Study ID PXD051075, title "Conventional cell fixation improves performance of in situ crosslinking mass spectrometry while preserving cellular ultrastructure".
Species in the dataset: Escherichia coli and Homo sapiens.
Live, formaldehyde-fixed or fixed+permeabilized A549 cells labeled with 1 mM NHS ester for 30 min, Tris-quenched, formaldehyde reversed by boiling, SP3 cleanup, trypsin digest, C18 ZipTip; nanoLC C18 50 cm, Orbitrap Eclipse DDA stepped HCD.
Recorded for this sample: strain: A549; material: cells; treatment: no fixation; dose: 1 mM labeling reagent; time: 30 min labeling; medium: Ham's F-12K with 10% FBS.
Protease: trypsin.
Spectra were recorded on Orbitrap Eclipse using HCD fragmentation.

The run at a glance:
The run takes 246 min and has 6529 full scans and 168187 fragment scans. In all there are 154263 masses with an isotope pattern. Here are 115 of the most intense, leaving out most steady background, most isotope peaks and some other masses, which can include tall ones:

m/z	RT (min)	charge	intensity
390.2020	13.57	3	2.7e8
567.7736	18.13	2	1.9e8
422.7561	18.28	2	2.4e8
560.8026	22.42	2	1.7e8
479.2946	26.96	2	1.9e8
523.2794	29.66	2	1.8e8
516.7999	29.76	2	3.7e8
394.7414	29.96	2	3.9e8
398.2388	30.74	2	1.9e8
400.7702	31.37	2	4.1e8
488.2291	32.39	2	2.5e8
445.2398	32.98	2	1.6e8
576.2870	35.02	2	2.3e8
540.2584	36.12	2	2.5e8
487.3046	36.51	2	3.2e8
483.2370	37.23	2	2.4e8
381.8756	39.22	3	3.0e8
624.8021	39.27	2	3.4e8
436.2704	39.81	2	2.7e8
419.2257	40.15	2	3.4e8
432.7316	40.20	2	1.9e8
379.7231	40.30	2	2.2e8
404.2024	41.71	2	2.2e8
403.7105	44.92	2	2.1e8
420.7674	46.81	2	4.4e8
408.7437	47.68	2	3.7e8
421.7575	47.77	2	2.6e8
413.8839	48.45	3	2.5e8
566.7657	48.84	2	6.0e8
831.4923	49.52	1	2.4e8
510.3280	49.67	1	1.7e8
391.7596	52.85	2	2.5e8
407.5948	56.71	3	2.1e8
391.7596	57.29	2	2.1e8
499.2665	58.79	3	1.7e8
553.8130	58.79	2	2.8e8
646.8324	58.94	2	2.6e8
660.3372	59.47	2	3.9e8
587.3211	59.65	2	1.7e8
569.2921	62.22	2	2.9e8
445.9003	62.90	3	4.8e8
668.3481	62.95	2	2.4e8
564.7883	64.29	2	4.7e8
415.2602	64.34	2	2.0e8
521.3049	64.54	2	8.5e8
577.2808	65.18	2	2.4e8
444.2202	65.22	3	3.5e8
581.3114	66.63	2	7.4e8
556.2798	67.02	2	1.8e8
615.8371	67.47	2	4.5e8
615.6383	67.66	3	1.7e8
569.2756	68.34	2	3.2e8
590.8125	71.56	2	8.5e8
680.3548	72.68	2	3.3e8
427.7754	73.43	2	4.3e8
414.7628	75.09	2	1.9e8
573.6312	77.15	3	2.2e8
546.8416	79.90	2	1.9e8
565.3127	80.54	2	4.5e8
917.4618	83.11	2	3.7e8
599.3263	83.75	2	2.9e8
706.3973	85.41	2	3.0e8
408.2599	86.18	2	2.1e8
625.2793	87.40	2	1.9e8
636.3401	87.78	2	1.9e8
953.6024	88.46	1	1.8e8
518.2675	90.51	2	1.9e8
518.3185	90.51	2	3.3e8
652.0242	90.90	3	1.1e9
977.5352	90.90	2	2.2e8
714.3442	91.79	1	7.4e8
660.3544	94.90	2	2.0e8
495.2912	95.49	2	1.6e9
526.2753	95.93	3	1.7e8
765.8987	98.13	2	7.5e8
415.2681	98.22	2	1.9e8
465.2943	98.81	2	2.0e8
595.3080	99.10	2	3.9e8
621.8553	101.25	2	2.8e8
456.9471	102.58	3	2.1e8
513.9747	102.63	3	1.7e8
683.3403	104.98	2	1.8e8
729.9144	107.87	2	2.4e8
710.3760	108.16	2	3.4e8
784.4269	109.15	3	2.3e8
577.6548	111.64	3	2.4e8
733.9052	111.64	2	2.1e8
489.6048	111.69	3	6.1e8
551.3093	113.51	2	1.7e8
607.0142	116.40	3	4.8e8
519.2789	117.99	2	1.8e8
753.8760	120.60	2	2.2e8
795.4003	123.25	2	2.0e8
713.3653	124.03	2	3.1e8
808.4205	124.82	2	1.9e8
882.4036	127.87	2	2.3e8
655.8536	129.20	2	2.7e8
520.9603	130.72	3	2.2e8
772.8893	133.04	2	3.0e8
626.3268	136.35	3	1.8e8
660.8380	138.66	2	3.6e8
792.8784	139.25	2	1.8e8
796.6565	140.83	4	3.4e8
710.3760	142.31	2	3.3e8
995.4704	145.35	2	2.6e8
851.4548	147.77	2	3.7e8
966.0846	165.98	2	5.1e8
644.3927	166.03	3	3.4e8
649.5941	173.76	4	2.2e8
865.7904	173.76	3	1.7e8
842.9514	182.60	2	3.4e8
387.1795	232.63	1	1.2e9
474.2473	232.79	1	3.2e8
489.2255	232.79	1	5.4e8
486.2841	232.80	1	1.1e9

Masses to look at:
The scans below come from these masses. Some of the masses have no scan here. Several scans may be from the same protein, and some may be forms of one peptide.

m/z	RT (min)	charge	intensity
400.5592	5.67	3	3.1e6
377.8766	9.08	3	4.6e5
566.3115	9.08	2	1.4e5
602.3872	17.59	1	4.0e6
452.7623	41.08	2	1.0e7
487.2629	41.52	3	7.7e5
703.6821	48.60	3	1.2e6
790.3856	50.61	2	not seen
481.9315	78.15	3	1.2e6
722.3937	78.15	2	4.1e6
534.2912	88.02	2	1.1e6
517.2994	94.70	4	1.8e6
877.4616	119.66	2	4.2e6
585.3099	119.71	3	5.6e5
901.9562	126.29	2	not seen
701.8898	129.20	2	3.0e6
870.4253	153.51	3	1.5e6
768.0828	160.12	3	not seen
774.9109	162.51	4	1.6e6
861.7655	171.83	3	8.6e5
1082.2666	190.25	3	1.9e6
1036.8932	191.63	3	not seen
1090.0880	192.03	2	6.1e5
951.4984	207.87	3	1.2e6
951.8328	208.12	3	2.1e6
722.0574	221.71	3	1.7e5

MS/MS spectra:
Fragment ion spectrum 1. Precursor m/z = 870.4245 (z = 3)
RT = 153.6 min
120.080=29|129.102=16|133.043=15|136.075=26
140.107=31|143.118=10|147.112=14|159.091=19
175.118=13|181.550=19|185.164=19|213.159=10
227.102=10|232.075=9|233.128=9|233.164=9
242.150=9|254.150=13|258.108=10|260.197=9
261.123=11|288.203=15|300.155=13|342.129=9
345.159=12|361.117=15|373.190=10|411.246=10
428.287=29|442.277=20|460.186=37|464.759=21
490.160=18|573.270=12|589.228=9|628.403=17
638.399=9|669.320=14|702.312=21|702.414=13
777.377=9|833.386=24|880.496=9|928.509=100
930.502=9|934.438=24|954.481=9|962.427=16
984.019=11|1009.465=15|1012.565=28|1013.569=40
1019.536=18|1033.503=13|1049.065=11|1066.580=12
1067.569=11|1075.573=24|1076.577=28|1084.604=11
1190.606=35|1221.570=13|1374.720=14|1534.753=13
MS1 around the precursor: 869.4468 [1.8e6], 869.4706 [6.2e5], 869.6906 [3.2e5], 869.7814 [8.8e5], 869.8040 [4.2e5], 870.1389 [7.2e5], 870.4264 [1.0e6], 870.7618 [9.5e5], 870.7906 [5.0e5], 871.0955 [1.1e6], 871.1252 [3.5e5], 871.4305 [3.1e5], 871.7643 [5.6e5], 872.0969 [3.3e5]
Top hit: VIC[Carbamidomethyl]AEEPYIC[Carbamidomethyl]K[Propionyl]DFPETNNILK (prob. 0.90)
Assignments:
120.080: immonium F
129.102: y1-18
133.043: immonium C(cam)
136.075: immonium Y
147.112: y1
185.164: a2
213.159: b2
260.197: y2
345.159: internal IC[Carbamidomethyl]A
361.117: internal C[Carbamidomethyl]AE
373.190: b3
460.186: internal C[Carbamidomethyl]K[Propionyl]D
464.759: y8^2
490.160: internal C[Carbamidomethyl]AEE
573.270: b5
669.320: internal PETNNI
702.312: b6
702.414: y6
833.386: internal PYIC[Carbamidomethyl]K[Propionyl]D
928.509: y8
934.438: a8
954.481: y15^2
962.427: b8
1075.573: y9
1076.577: y9 iso1
1190.606: y10
1374.720: y11
1534.753: y12

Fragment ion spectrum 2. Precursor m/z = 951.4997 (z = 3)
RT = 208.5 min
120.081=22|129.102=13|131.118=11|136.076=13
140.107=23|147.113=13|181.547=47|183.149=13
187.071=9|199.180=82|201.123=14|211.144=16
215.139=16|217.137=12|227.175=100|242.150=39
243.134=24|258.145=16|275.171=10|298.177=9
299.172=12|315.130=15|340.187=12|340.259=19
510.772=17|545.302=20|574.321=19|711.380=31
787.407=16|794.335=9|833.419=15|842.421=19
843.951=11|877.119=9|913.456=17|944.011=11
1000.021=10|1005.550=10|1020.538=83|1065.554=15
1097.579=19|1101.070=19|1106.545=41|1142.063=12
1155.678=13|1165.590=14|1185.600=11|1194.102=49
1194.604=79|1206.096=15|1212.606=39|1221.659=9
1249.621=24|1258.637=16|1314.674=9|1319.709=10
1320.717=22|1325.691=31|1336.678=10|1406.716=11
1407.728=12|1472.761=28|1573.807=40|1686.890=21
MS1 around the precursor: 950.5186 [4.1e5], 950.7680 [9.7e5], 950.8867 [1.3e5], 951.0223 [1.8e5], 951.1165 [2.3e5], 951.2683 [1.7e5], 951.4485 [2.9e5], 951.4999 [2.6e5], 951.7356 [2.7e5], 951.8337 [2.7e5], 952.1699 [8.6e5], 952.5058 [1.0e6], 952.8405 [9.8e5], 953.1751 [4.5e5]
Top hit: unidentified

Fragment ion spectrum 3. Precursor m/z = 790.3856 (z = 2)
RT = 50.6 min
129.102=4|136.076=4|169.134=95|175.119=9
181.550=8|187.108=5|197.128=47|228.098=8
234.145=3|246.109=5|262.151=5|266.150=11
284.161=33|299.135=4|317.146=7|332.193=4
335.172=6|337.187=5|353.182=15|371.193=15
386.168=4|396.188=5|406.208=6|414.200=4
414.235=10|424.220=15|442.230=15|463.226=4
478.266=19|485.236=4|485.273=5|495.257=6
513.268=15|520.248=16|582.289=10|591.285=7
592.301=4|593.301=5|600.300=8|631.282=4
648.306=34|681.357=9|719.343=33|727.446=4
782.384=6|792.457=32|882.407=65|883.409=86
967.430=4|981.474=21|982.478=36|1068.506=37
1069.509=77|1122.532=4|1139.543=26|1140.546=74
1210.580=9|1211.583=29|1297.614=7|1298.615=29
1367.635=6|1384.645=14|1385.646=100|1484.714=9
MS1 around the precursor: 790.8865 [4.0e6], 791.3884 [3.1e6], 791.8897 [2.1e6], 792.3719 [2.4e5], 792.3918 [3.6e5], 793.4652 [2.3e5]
Top hit: not identified

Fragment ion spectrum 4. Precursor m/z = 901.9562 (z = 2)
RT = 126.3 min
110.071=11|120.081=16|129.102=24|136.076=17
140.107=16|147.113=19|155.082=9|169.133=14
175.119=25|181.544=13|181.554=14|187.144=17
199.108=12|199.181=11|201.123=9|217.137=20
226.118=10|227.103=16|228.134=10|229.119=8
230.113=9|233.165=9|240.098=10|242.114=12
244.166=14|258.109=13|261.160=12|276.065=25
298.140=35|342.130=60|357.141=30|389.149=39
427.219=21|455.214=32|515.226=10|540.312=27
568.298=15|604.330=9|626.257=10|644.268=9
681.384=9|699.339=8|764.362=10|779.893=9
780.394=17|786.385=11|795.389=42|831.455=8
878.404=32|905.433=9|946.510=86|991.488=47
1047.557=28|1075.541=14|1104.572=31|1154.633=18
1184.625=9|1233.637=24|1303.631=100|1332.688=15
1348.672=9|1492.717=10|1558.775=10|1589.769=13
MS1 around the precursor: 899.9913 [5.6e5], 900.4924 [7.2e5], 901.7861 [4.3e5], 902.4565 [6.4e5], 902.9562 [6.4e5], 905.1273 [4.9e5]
Top hit: IMPEDIIINC[Carbamidomethyl]SK[Propionyl]DAK (prob. 0.90)
Assignments:
129.102: y1-18
147.113: y1
201.123: y2-17
217.137: a2
604.330: y5
699.339: b6
764.362: y6
779.893: y13^2
878.404: y7
991.488: y8
1104.572: y9
1332.688: y11
1558.775: y13

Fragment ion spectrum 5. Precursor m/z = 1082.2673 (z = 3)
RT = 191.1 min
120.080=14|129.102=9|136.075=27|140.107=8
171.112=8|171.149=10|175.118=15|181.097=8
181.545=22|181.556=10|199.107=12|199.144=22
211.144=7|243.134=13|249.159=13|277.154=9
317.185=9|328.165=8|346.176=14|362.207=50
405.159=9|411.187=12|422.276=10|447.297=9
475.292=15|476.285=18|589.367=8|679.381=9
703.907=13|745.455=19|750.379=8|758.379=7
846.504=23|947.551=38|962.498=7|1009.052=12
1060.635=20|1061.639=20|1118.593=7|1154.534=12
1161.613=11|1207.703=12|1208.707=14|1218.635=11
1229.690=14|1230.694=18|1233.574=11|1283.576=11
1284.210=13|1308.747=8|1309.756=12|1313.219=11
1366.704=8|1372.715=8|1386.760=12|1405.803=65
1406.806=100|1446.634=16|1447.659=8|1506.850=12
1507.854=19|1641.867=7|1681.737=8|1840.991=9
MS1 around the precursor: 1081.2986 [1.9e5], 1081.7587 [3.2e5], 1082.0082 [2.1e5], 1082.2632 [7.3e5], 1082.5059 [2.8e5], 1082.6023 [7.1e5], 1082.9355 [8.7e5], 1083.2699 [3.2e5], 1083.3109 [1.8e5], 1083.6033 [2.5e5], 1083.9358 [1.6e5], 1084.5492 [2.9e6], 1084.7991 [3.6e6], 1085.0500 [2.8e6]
Top hit: VVYIFGPPVKEPPTDVTPTFLTTGVLSTLR (prob. 0.99)
Assignments:
120.080: immonium F
136.075: immonium Y
171.112: internal PT-28
171.149: a2
175.118: y1
181.097: internal PT-18
199.107: internal PT
199.144: b2
249.159: internal YI-28
277.154: internal YI
328.165: internal PTF-18
346.176: internal PTF
362.207: b3
411.187: internal PPTD
422.276: internal PPVK
447.297: a4
475.292: b4
476.285: y4
589.367: y5
679.381: b6
745.455: y7
846.504: y8
947.551: y9
1060.635: y10
1061.639: y10 iso1
1207.703: y11
1208.707: y11 iso1
1229.690: b11
1230.694: b11 iso1
1308.747: y12
1309.756: y12 iso1
1405.803: y13
1406.806: y13 iso1
1506.850: y14
1507.854: y14 iso1

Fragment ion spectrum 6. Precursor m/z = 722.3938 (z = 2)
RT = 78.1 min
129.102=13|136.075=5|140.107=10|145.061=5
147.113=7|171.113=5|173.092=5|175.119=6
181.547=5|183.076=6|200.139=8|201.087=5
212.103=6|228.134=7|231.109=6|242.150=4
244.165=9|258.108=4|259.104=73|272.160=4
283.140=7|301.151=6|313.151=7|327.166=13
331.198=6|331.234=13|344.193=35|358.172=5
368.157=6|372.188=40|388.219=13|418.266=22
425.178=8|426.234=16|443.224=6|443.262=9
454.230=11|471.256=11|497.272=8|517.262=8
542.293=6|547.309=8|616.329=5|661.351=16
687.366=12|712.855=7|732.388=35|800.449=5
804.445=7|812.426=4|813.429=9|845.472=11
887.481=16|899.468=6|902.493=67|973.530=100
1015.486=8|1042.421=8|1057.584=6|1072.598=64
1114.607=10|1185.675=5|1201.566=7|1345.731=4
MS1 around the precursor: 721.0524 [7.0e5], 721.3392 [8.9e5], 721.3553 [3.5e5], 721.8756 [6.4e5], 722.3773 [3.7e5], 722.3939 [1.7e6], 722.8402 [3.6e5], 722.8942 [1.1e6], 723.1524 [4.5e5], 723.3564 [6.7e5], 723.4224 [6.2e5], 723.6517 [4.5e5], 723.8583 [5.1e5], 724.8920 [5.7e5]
Top hit: SGNIVAGIANESK[Propionyl]K (prob. 0.90)
Assignments:
129.102: y1-18
145.061: b2
147.113: y1
171.113: internal VA
200.139: internal NI-28
228.134: internal NI
231.109: a3
242.150: internal AGI
244.165: internal SK[Propionyl]-28
259.104: b3
272.160: internal SK[Propionyl]
331.234: y2
344.193: a4
372.188: b4
418.266: y3
443.262: a5
454.230: b5-17
471.256: b5
542.293: b6
547.309: y4
661.351: y5
732.388: y6
845.472: y7
902.493: y8
973.530: y9
1072.598: y10
1185.675: y11

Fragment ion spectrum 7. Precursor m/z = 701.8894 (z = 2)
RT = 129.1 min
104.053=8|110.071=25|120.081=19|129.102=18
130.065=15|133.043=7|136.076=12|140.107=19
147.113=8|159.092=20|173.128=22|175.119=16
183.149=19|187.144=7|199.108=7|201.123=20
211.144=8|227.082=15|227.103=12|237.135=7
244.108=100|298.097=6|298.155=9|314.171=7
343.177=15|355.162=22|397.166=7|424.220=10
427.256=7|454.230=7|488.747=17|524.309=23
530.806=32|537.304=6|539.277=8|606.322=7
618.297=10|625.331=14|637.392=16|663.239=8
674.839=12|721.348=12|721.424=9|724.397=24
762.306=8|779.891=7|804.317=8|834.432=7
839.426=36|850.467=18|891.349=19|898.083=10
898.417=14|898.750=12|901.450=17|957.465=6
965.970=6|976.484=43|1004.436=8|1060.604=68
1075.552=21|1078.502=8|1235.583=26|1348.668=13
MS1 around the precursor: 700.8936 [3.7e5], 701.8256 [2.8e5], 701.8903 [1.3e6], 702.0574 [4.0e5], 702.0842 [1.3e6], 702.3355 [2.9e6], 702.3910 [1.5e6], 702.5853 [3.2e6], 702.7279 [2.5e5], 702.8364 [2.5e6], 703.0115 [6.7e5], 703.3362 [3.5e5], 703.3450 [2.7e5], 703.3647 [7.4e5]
Top hit: WGVPIEK[Propionyl]IYNK (prob. 0.90)
Assignments:
129.102: y1-18
136.076: immonium Y
147.113: y1
159.092: immonium W
244.108: b2
343.177: b3
424.220: y3
427.256: internal IEK[Propionyl]
524.309: internal PIEK[Propionyl]
530.806: y8^2
537.304: y4
637.392: internal PIEK[Propionyl]I
721.424: y5
850.467: y6
1060.604: y8

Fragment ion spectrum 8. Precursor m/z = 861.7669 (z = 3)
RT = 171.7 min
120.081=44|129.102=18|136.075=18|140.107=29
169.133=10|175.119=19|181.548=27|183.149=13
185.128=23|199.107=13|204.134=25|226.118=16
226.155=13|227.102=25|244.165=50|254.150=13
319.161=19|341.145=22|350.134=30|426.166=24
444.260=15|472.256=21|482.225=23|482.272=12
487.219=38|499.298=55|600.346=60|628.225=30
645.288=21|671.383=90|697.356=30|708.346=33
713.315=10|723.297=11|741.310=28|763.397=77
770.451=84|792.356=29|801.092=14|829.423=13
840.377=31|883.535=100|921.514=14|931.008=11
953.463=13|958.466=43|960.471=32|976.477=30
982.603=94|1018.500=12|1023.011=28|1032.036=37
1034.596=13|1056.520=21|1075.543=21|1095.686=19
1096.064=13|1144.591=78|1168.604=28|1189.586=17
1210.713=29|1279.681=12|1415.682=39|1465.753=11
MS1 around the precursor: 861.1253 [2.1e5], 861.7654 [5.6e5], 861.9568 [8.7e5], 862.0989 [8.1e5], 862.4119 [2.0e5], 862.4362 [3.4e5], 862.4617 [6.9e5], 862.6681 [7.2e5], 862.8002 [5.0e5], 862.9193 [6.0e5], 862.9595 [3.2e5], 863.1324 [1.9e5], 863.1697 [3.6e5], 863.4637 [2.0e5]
Top hit: GPVFAPPYEPLPENVK[Propionyl]FYYDGK (prob. 0.90)
Assignments:
120.081: immonium F
129.102: y1-18
136.075: immonium Y
204.134: y2
226.155: a3
254.150: b3
319.161: y3
341.145: internal PEN
444.260: a5
472.256: b5
482.225: y4
487.219: internal PPYE
645.288: y5
697.356: internal PPYEPL
708.346: y11^2
792.356: y6
829.423: b8
958.466: b9
976.477: y7
1056.520: y17^2
1075.543: y8
1168.604: b11
1189.586: y9
1415.682: y11

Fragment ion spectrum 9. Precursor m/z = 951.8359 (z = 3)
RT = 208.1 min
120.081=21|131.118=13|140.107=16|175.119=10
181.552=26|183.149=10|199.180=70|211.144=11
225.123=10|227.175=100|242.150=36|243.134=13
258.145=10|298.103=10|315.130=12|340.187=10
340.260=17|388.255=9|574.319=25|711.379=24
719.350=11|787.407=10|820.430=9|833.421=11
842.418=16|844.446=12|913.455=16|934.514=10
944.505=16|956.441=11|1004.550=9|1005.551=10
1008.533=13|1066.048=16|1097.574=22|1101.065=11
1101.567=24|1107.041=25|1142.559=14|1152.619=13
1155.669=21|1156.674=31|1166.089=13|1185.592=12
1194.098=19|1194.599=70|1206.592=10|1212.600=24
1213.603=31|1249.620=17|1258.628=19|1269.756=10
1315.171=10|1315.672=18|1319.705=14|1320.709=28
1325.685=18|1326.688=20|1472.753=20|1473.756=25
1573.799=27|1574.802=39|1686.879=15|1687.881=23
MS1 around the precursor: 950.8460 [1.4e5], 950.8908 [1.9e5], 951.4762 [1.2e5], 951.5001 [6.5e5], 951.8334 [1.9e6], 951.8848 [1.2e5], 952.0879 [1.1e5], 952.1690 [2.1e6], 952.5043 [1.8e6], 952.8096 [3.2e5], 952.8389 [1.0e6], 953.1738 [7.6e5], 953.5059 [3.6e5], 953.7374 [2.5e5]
Top hit: ELFVQSEIFPLETPAFAIK[Carbamidomethyl]EQGFR (prob. 0.35); or another sequence or form (prob. 0.65)
Assignments:
120.081: immonium F
175.119: y1
225.123: b2-18
243.134: b2
711.379: y12^2
934.514: y7
1005.551: y8
1152.619: y9
1320.709: y11

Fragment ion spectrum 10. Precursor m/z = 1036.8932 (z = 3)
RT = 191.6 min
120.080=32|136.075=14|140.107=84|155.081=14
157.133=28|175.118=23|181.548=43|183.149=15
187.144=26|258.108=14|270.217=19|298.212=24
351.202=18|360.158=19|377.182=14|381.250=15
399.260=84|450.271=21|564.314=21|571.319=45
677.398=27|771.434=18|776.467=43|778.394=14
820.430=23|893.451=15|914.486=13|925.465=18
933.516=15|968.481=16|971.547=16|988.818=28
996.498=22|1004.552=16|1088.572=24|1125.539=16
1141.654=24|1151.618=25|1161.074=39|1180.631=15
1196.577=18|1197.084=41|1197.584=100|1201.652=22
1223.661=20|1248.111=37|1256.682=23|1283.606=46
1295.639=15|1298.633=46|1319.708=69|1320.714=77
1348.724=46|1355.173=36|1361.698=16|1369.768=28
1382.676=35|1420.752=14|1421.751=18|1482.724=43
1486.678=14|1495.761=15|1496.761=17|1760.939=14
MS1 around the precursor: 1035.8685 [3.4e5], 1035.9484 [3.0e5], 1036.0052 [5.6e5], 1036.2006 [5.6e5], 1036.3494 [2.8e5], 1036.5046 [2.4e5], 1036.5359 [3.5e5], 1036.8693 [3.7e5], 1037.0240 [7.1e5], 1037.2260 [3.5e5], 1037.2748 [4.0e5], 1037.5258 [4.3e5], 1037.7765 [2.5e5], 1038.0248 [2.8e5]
Top hit: VRELFVQSEIFPLETPAFAIK[Propionyl]EQGFR at M+1 (prob. 0.40); or another sequence or form (prob. 0.60)
Assignments:
120.080: b2-17^2
175.118: y1
820.430: y6
933.516: y7
1004.552: y8
1088.572: b9
1151.618: y9
1201.652: b10
1319.708: y11
1320.714: y11 iso1
1348.724: b11
1420.752: y12
1421.751: y12 iso1

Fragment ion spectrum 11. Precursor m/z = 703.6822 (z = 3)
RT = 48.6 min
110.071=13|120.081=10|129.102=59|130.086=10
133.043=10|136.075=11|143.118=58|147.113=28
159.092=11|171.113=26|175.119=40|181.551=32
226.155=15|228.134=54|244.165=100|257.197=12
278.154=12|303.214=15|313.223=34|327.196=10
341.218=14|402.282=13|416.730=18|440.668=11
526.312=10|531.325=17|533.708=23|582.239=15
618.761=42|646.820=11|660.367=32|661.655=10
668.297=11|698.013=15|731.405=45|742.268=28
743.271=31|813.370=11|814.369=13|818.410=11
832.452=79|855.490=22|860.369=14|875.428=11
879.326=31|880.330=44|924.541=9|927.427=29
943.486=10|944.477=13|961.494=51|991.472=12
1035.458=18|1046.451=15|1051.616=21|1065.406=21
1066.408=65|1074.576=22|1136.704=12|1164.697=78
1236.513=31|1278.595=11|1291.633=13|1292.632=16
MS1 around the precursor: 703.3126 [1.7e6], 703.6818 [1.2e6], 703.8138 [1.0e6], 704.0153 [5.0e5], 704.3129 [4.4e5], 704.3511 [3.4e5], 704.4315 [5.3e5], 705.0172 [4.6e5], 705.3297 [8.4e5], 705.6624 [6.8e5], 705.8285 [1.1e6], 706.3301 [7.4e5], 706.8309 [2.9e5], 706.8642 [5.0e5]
Top hit: TQSSNMETRLDAMK[Propionyl]ELAK (prob. 0.30); or another sequence or form (prob. 0.70)
Assignments:
129.102: y1-18
130.086: y1-17
147.113: y1
313.223: y3-18
698.013: prec-17^3
943.486: y8-18
944.477: y8-17
961.494: y8
1035.458: b9
1074.576: y9

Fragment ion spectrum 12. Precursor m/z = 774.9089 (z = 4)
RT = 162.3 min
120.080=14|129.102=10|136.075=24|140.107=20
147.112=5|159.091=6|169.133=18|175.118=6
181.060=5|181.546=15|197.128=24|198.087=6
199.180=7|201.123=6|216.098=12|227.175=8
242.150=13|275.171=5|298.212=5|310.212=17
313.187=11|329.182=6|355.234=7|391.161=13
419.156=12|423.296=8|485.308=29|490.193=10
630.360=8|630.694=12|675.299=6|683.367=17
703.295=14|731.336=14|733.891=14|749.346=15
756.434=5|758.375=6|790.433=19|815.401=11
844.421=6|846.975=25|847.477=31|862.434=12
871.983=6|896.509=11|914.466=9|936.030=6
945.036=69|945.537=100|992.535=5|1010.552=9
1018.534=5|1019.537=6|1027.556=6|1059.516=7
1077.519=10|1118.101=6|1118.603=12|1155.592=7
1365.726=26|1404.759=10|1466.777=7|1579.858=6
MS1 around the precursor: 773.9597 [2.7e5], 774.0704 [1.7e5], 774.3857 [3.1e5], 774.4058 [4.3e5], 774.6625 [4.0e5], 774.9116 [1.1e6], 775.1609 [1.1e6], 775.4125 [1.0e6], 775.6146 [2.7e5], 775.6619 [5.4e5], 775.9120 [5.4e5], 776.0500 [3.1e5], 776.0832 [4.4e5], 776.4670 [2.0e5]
Top hit: ESGYAGK[Propionyl]ISQMPVILTPLHFDRDPLQK (prob. 0.90)
Assignments:
120.080: immonium F
129.102: y1-18
136.075: immonium Y
147.112: y1
169.133: internal PV-28
197.128: internal PV
198.087: internal SQ-18
199.180: internal IL-28
201.123: internal IS
216.098: internal SQ
227.175: internal IL
242.150: internal GK[Propionyl]
275.171: y2
298.212: internal K[Propionyl]I
310.212: internal PVI
313.187: internal AGK[Propionyl]
329.182: internal ISQ
355.234: internal GK[Propionyl]I
419.156: b4-18
423.296: internal PVIL
485.308: y4
490.193: b5-18
630.360: y16^3
630.694: y16^3 iso1
683.367: y11^2
731.336: b7-18
733.891: y12^2
749.346: b7
756.434: y6
790.433: y13^2
844.421: b8-18
846.975: y14^2
847.477: y14^2 iso1
862.434: b8
896.509: y15^2
936.030: y16-18^2
945.036: y16^2
945.537: y16^2 iso1
1010.552: y17^2
1018.534: y8
1019.537: y8 iso1
1059.516: b10-18
1077.519: b10
1118.101: y19^2
1118.603: y19^2 iso1
1155.592: y9
1365.726: y11
1466.777: y12
1579.858: y13

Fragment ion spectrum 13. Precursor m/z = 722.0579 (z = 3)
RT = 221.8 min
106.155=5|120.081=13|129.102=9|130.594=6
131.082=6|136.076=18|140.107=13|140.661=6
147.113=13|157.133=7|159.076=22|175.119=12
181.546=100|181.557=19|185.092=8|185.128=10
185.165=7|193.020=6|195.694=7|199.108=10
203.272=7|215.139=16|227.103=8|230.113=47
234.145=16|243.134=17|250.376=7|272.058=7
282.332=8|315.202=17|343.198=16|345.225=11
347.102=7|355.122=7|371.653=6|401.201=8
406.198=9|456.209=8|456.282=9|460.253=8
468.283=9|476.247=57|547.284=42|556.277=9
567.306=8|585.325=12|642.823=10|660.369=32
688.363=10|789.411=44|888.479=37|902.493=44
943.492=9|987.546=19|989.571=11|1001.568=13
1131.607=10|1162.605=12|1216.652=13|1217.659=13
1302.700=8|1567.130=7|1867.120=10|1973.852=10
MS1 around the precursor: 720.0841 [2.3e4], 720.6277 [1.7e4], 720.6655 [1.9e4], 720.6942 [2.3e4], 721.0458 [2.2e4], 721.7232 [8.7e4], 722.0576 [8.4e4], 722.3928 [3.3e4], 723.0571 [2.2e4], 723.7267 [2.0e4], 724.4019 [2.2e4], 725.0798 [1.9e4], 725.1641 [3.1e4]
Top hit: FIQSNNLKAHILTHANTNK (prob. 0.90)
Assignments:
120.081: immonium F
129.102: y1-18
131.082: y2^2
147.113: y1
230.113: y4-17^2
476.247: b4
547.284: y5
888.479: y16^2

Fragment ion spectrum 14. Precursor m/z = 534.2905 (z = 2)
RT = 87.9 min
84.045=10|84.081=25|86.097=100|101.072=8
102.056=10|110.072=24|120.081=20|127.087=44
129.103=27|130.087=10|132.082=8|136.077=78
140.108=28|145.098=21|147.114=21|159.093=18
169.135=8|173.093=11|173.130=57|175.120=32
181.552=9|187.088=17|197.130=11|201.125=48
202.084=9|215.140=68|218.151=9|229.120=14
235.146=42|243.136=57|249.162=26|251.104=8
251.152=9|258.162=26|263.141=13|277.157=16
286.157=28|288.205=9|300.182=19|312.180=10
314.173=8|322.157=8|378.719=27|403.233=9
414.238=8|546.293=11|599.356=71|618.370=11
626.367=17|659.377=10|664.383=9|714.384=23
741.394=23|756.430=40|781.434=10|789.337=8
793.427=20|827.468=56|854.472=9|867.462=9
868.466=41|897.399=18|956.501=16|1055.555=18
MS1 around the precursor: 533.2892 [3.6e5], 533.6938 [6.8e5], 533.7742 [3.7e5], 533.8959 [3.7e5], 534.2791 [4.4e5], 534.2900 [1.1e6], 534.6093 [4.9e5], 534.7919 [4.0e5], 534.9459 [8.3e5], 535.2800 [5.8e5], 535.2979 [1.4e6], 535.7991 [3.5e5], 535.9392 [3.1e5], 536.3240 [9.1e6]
Top hit: SLSYSEILR (prob. 0.40); or another sequence or form (prob. 0.60)
Assignments:
84.045: immonium E-18
86.097: immonium L/I
102.056: immonium E
136.077: immonium Y
173.130: a2
175.120: y1
201.125: b2
288.205: y2
300.182: y5-18^2
599.356: y5-18
867.462: y7

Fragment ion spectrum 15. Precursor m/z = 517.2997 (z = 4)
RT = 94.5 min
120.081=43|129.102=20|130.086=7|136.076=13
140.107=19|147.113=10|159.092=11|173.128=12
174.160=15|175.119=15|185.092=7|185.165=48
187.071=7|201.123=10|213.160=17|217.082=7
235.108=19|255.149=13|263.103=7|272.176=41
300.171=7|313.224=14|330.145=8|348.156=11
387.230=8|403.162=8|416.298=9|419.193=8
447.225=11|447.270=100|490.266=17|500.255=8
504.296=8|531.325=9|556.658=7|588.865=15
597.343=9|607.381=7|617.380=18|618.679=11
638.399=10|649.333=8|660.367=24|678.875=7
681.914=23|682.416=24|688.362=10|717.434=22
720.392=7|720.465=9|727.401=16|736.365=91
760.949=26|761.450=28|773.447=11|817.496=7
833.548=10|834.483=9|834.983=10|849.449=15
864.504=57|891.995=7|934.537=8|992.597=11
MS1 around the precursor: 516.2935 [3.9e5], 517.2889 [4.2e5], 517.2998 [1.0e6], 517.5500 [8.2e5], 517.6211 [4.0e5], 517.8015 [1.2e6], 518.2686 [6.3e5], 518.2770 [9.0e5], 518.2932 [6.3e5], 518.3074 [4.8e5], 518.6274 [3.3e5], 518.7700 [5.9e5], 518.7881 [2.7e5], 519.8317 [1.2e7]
Top hit: IVADFSASVK[Propionyl]KPHTLLQR (prob. 0.85); or IVADFSASVKK[Propionyl]PHTLLQR (prob. 0.05)
Localization is not certain.
Assignments for the first candidate:
120.081: immonium F
175.119: y1
185.165: a2
213.160: b2
556.658: y14^3
588.865: y9^2
618.679: y16^3
638.399: y10^2
681.914: y11^2
682.416: y11^2 iso1
717.434: y12^2
760.949: y13^2
761.450: y13^2 iso1
834.483: y14^2
834.983: y14^2 iso1
864.504: y7
891.995: y15^2
992.597: y8

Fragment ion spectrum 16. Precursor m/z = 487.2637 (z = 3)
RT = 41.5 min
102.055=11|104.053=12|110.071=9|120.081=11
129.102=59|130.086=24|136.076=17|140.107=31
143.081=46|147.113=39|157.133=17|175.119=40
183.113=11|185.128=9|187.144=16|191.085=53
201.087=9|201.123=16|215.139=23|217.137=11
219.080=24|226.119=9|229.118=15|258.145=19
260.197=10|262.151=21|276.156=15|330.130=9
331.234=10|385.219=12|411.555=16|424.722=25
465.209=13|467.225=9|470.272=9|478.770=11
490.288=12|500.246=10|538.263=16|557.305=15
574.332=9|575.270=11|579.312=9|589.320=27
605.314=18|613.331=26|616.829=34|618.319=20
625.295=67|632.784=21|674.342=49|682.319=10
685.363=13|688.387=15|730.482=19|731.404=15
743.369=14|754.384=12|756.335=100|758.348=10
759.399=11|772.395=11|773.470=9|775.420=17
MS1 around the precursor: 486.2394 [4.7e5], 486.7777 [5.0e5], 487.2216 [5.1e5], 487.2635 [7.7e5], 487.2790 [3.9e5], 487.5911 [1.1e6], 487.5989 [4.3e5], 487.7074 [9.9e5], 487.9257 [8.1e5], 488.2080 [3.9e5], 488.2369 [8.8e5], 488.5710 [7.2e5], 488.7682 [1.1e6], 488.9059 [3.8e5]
Top hit: K[Propionyl]RESQSVEEALK (prob. 0.75); or [Propionyl]-KRESQSVEEALK (prob. 0.15)
Localization is not certain.
Assignments for the first candidate:
102.055: immonium E
129.102: y1-18
130.086: y1-17
147.113: y1
157.133: a1
260.197: y2
331.234: y3
470.272: b3
557.305: b4
589.320: y5
685.363: b5
688.387: y6
754.384: b6-18
772.395: b6
775.420: y7

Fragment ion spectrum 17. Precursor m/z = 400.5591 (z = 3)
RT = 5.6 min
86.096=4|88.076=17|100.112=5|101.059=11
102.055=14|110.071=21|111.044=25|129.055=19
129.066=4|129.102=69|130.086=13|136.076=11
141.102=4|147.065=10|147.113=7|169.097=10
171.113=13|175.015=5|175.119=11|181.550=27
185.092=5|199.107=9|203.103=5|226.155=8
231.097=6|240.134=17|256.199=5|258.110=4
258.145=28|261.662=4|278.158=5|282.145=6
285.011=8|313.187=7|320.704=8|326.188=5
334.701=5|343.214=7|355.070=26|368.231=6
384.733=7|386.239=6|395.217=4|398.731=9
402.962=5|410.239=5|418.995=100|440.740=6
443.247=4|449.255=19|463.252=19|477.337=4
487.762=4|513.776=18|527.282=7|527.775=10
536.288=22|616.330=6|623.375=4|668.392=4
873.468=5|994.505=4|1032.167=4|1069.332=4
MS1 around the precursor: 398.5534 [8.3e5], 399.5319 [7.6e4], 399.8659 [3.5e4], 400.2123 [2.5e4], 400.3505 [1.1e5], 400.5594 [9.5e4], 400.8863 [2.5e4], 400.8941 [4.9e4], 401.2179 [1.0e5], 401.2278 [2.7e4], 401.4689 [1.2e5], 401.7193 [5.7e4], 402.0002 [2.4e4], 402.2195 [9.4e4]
Top hit: KPKK[Propionyl]EEEQK (prob. 0.45); or KPK[Propionyl]KEEEQK (prob. 0.45); or KPTTEEKKPAA (prob. 0.10)
Assignments for the first candidate:
102.055: immonium E
129.102: y1-18
130.086: y1-17
147.113: y1
226.155: b2
258.145: y2-17
398.731: b6^2
463.252: b7^2
487.762: y7^2
527.282: b8^2
527.775: y8-17^2
536.288: y8^2

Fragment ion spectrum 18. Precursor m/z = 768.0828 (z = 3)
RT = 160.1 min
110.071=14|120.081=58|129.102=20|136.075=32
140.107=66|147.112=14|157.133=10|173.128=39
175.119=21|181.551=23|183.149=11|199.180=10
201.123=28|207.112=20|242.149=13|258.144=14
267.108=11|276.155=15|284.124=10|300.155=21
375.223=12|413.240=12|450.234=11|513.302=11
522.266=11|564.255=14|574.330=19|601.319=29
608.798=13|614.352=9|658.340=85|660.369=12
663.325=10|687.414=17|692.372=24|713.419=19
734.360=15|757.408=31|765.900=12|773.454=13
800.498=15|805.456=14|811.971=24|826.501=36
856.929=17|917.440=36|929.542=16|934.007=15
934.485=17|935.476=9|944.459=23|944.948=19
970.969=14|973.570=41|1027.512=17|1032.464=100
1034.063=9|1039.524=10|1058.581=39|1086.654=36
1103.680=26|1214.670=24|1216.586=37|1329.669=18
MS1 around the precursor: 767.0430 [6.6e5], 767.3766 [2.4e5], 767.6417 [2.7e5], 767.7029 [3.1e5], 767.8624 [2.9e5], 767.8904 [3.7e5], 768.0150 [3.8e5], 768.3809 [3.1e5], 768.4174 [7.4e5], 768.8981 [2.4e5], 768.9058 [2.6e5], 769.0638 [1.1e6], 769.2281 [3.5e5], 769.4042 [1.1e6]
Top hit: no peptide assigned

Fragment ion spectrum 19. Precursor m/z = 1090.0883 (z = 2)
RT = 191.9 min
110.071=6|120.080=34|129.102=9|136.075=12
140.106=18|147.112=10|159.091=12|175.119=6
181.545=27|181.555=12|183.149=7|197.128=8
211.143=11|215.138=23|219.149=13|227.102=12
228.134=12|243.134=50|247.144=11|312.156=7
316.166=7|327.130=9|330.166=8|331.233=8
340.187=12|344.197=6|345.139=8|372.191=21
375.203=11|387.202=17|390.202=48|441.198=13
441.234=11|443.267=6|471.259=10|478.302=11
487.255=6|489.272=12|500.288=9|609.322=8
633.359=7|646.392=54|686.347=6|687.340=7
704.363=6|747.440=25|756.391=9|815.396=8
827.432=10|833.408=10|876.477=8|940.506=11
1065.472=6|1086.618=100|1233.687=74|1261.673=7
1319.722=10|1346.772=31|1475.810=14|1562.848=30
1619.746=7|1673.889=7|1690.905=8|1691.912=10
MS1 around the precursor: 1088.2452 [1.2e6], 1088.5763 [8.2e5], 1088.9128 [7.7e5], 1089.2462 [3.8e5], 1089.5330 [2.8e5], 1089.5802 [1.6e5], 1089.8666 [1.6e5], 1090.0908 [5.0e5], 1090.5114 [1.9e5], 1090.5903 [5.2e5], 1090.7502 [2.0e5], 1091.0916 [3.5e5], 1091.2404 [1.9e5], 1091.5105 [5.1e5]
Top hit: ELFVQSEIFPLETPAFAIK (prob. 0.99)
Assignments:
120.080: immonium F
129.102: y1-18
147.112: y1
183.149: internal PL-28
211.143: internal PL
215.138: a2
219.149: internal FV-28
228.134: internal VQ
243.134: b2
247.144: internal FV
312.156: internal SEI-18
316.166: internal PAF
327.130: internal QSE-18
330.166: internal SEI
331.233: y3
340.187: internal PLE
345.139: internal QSE
372.191: b3-18
375.203: internal FVQ
387.202: internal PAFA
390.202: b3
441.234: internal PLET
471.259: b4-18
478.302: y4
487.255: internal EIFP
489.272: b4
500.288: internal PAFAI
609.322: internal PLETPA
646.392: y6
686.347: b6-18
687.340: b6-17
704.363: b6
747.440: y7
815.396: b7-18
833.408: b7
876.477: y8
1086.618: y10
1233.687: y11
1346.772: y12
1475.810: y13
1562.848: y14
1673.889: y15-17
1690.905: y15
1691.912: y15 iso1

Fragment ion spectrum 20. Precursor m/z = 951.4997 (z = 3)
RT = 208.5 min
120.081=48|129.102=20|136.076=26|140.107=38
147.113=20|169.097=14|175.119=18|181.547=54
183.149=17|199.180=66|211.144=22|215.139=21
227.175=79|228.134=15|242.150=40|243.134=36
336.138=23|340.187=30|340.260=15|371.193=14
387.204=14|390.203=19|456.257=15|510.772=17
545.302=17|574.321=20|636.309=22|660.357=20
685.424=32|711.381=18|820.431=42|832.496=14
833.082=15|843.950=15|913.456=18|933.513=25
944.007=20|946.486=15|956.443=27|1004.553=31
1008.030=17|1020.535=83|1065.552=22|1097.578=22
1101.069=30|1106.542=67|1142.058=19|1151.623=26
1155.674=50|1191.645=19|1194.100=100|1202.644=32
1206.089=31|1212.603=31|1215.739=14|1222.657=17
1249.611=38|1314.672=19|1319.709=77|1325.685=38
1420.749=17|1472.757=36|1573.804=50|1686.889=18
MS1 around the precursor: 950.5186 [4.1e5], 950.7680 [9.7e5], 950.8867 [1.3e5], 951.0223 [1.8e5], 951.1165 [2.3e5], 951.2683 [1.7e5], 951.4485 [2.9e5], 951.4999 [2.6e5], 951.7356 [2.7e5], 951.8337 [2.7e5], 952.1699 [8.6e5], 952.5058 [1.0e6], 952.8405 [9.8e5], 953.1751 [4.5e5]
Relative to scan 19, this peptide measures about 673.32 Da heavier. The peaks in common include scan 19's b2 and b3. Moved by the same mass: that scan's y1 to 820.431 (y6 here), y3 to 1004.553 (y8 here), y4 to 1151.623 (y9 here), y6 to 1319.709 (y11 here), y7 to 1420.749 (y12 here).
Top hit: ELFVQSEIFPLETPAFAIK[Propionyl]EQGFR (prob. 0.90)
Assignments:
120.081: immonium F
175.119: y1
215.139: a2
243.134: b2
340.187: internal PLE
387.204: internal PAFA
390.203: b3
636.309: y5
660.357: y11^2
820.431: y6
933.513: y7
946.486: b8
1004.553: y8
1151.623: y9
1222.657: y10
1319.709: y11
1420.749: y12

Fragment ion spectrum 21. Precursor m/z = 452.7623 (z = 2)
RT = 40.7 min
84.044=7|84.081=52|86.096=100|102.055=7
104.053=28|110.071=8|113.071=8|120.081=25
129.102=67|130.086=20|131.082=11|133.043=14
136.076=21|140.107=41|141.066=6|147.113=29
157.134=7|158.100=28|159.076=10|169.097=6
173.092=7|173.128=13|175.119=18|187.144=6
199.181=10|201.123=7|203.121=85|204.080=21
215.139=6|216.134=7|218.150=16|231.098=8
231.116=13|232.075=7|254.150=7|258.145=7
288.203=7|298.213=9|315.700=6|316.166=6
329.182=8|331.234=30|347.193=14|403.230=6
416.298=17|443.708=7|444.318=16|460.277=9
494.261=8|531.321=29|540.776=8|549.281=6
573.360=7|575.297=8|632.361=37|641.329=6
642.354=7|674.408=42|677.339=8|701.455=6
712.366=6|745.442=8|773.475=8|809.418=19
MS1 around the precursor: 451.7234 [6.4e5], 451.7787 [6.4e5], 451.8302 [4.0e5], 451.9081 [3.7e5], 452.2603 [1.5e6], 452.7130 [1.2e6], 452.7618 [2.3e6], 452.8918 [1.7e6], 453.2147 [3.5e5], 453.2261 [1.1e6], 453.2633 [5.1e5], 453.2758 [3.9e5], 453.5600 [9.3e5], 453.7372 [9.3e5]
Top hit: MVTEIK[Propionyl]K (prob. 0.90)
Assignments:
84.044: immonium E-18
84.081: immonium K-17
86.096: immonium L/I
102.055: immonium E
104.053: immonium M
129.102: y1-18
130.086: y1-17
147.113: y1
203.121: a2
231.116: b2
331.234: y2
444.318: y3
573.360: y4
674.408: y5
773.475: y6
Apparently also in the isolation window: ASITALEAK/2 at m/z 452.26, with b2 159.076, y2 218.150, y3 347.193, y4 460.277, y6 632.361, y7 745.442

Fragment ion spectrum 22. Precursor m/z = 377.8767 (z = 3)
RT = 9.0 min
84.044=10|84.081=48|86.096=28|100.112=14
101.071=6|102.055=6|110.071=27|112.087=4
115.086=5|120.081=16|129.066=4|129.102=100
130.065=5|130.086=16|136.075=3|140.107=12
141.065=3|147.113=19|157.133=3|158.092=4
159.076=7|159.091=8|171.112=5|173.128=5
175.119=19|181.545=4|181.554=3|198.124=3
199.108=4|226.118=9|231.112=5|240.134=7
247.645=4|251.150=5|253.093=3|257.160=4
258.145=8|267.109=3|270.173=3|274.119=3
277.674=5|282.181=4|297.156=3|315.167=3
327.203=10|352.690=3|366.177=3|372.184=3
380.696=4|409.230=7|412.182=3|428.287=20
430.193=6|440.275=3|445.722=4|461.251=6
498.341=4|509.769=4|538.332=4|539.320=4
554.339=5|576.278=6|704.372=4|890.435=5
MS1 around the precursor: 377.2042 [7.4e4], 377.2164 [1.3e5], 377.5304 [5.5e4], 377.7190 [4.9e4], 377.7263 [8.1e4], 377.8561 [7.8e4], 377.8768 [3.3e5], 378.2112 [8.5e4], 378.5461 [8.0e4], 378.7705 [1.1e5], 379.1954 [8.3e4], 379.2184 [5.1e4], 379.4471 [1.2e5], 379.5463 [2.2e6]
Top hit: IKGEKDWQK (prob. 0.99)
Assignments:
84.044: immonium E-18
84.081: immonium K-17
86.096: immonium L/I
101.071: immonium Q
102.055: immonium E
129.102: y1-18
130.086: y1-17
147.113: y1
159.091: immonium W
257.160: y2-18
258.145: y2-17
282.181: b3-17
297.156: internal KGE-18
315.167: internal KGE
352.690: y5^2
430.193: internal GEKD
445.722: y7^2
461.251: y3
509.769: y8^2
538.332: b5-18
539.320: b5-17
576.278: y4
704.372: y5
890.435: y7

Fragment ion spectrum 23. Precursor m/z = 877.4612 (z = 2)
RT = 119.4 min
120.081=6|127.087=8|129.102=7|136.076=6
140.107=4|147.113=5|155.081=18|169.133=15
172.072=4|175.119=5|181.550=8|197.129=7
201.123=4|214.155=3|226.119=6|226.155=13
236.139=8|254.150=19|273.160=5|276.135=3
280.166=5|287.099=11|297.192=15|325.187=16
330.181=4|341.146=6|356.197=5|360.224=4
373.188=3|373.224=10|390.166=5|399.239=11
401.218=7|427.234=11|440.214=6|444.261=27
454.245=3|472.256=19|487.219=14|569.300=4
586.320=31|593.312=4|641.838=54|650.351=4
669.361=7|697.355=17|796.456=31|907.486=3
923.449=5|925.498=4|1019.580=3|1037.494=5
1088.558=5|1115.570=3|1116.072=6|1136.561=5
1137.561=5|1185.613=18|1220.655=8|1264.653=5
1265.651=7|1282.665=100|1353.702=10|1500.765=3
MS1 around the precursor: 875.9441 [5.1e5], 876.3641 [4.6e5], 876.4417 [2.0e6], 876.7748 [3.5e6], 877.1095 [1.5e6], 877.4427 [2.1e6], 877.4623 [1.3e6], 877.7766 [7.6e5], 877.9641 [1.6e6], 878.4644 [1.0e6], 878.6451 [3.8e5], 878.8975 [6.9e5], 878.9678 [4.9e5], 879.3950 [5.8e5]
Compared with scan 8, this peptide measures about 829.37 Da lighter. The peaks in common include that scan's b3 and b5. Moved by the same mass, divided by the ion's charge: scan 8's y9 to 360.224 (y3 here), y11 to 586.320 (y5 here), y17^2 to 641.838 (y11^2 here).
Top hit: GPVFAPPYEPLPENVK (prob. 0.99)
Assignments:
120.081: immonium F
127.087: a2
129.102: y1-18
136.076: immonium Y
147.113: y1
155.081: b2
169.133: internal PV-28
197.129: internal PV
226.155: a3
236.139: b3-18
254.150: b3
341.146: internal PEN
360.224: y3
373.224: a4
390.166: internal PYE
401.218: b4
440.214: internal PENV
444.261: a5
454.245: b5-18
472.256: b5
487.219: internal PPYE
586.320: y5
593.312: y10^2
641.838: y11^2
650.351: internal PLPENV
697.355: internal PPYEPL
796.456: y7
907.486: y8-18
925.498: y8
1088.558: y9
1185.613: y10
1264.653: y11-18
1265.651: b12
1282.665: y11
1353.702: y12
1500.765: y13

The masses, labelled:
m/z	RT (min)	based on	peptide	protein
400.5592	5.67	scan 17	KPKK[Propionyl]EEEQK (modification uncertain)	TOP1
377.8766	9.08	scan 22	IKGEKDWQK	TOP1
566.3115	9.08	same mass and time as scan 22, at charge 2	IKGEKDWQK	TOP1
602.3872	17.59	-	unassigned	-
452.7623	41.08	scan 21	MVTEIK[Propionyl]K	GMPS
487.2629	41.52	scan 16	K[Propionyl]RESQSVEEALK (site uncertain)	GMPS
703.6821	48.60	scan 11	TQSSNMETRLDAMK[Propionyl]ELAK (only a guess)	ELMO2, if the peptide is right
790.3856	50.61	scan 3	unassigned	-
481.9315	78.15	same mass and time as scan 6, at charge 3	SGNIVAGIANESK[Propionyl]K	GMPS
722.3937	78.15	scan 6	SGNIVAGIANESK[Propionyl]K	GMPS
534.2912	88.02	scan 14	SLSYSEILR (only a guess)	ELMO2, if the peptide is right
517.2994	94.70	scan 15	IVADFSASVK[Propionyl]KPHTLLQR (site uncertain)	GMPS
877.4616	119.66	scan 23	GPVFAPPYEPLPENVK	TOP1
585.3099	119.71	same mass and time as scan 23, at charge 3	GPVFAPPYEPLPENVK	TOP1
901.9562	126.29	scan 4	IMPEDIIINC[Carbamidomethyl]SK[Propionyl]DAK	TOP1
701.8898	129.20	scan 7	WGVPIEK[Propionyl]IYNK	TOP1
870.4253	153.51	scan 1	VIC[Carbamidomethyl]AEEPYIC[Carbamidomethyl]K[Propionyl]DFPETNNILK	GMPS
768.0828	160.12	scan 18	unassigned	-
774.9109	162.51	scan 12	ESGYAGK[Propionyl]ISQMPVILTPLHFDRDPLQK	GMPS
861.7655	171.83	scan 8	GPVFAPPYEPLPENVK[Propionyl]FYYDGK	TOP1
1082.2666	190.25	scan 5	VVYIFGPPVKEPPTDVTPTFLTTGVLSTLR	GMPS
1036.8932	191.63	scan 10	VRELFVQSEIFPLETPAFAIK[Propionyl]EQGFR at M+1 (only a guess)	GMPS, if the peptide is right
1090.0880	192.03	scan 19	ELFVQSEIFPLETPAFAIK	GMPS
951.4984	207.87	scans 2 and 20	ELFVQSEIFPLETPAFAIK[Propionyl]EQGFR	GMPS
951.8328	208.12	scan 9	ELFVQSEIFPLETPAFAIK[Carbamidomethyl]EQGFR (only a guess)	GMPS, if the peptide is right
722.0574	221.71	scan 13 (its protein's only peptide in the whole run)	FIQSNNLKAHILTHANTNK	ZFP42 (rests on one peptide)

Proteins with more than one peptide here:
- Scans 1, 5, 6, 12, 15, 16, 19, 20 and 21: 9 peptides of GMP synthase [glutamine-hydrolyzing] (GMPS, P49915). These scans cover residues 47-70, 170-183, 277-288, 447-485, 560-589, 601-627 and 665-671 of its 693 residues. Scans 9 and 10 may belong here too.
- Scans 4, 7, 8, 17, 22 and 23: 6 peptides of DNA topoisomerase 1 (TOP1, P11387). These scans cover residues 194-202, 224-245, 377-391, 435-443 and 736-746 of its 765 residues.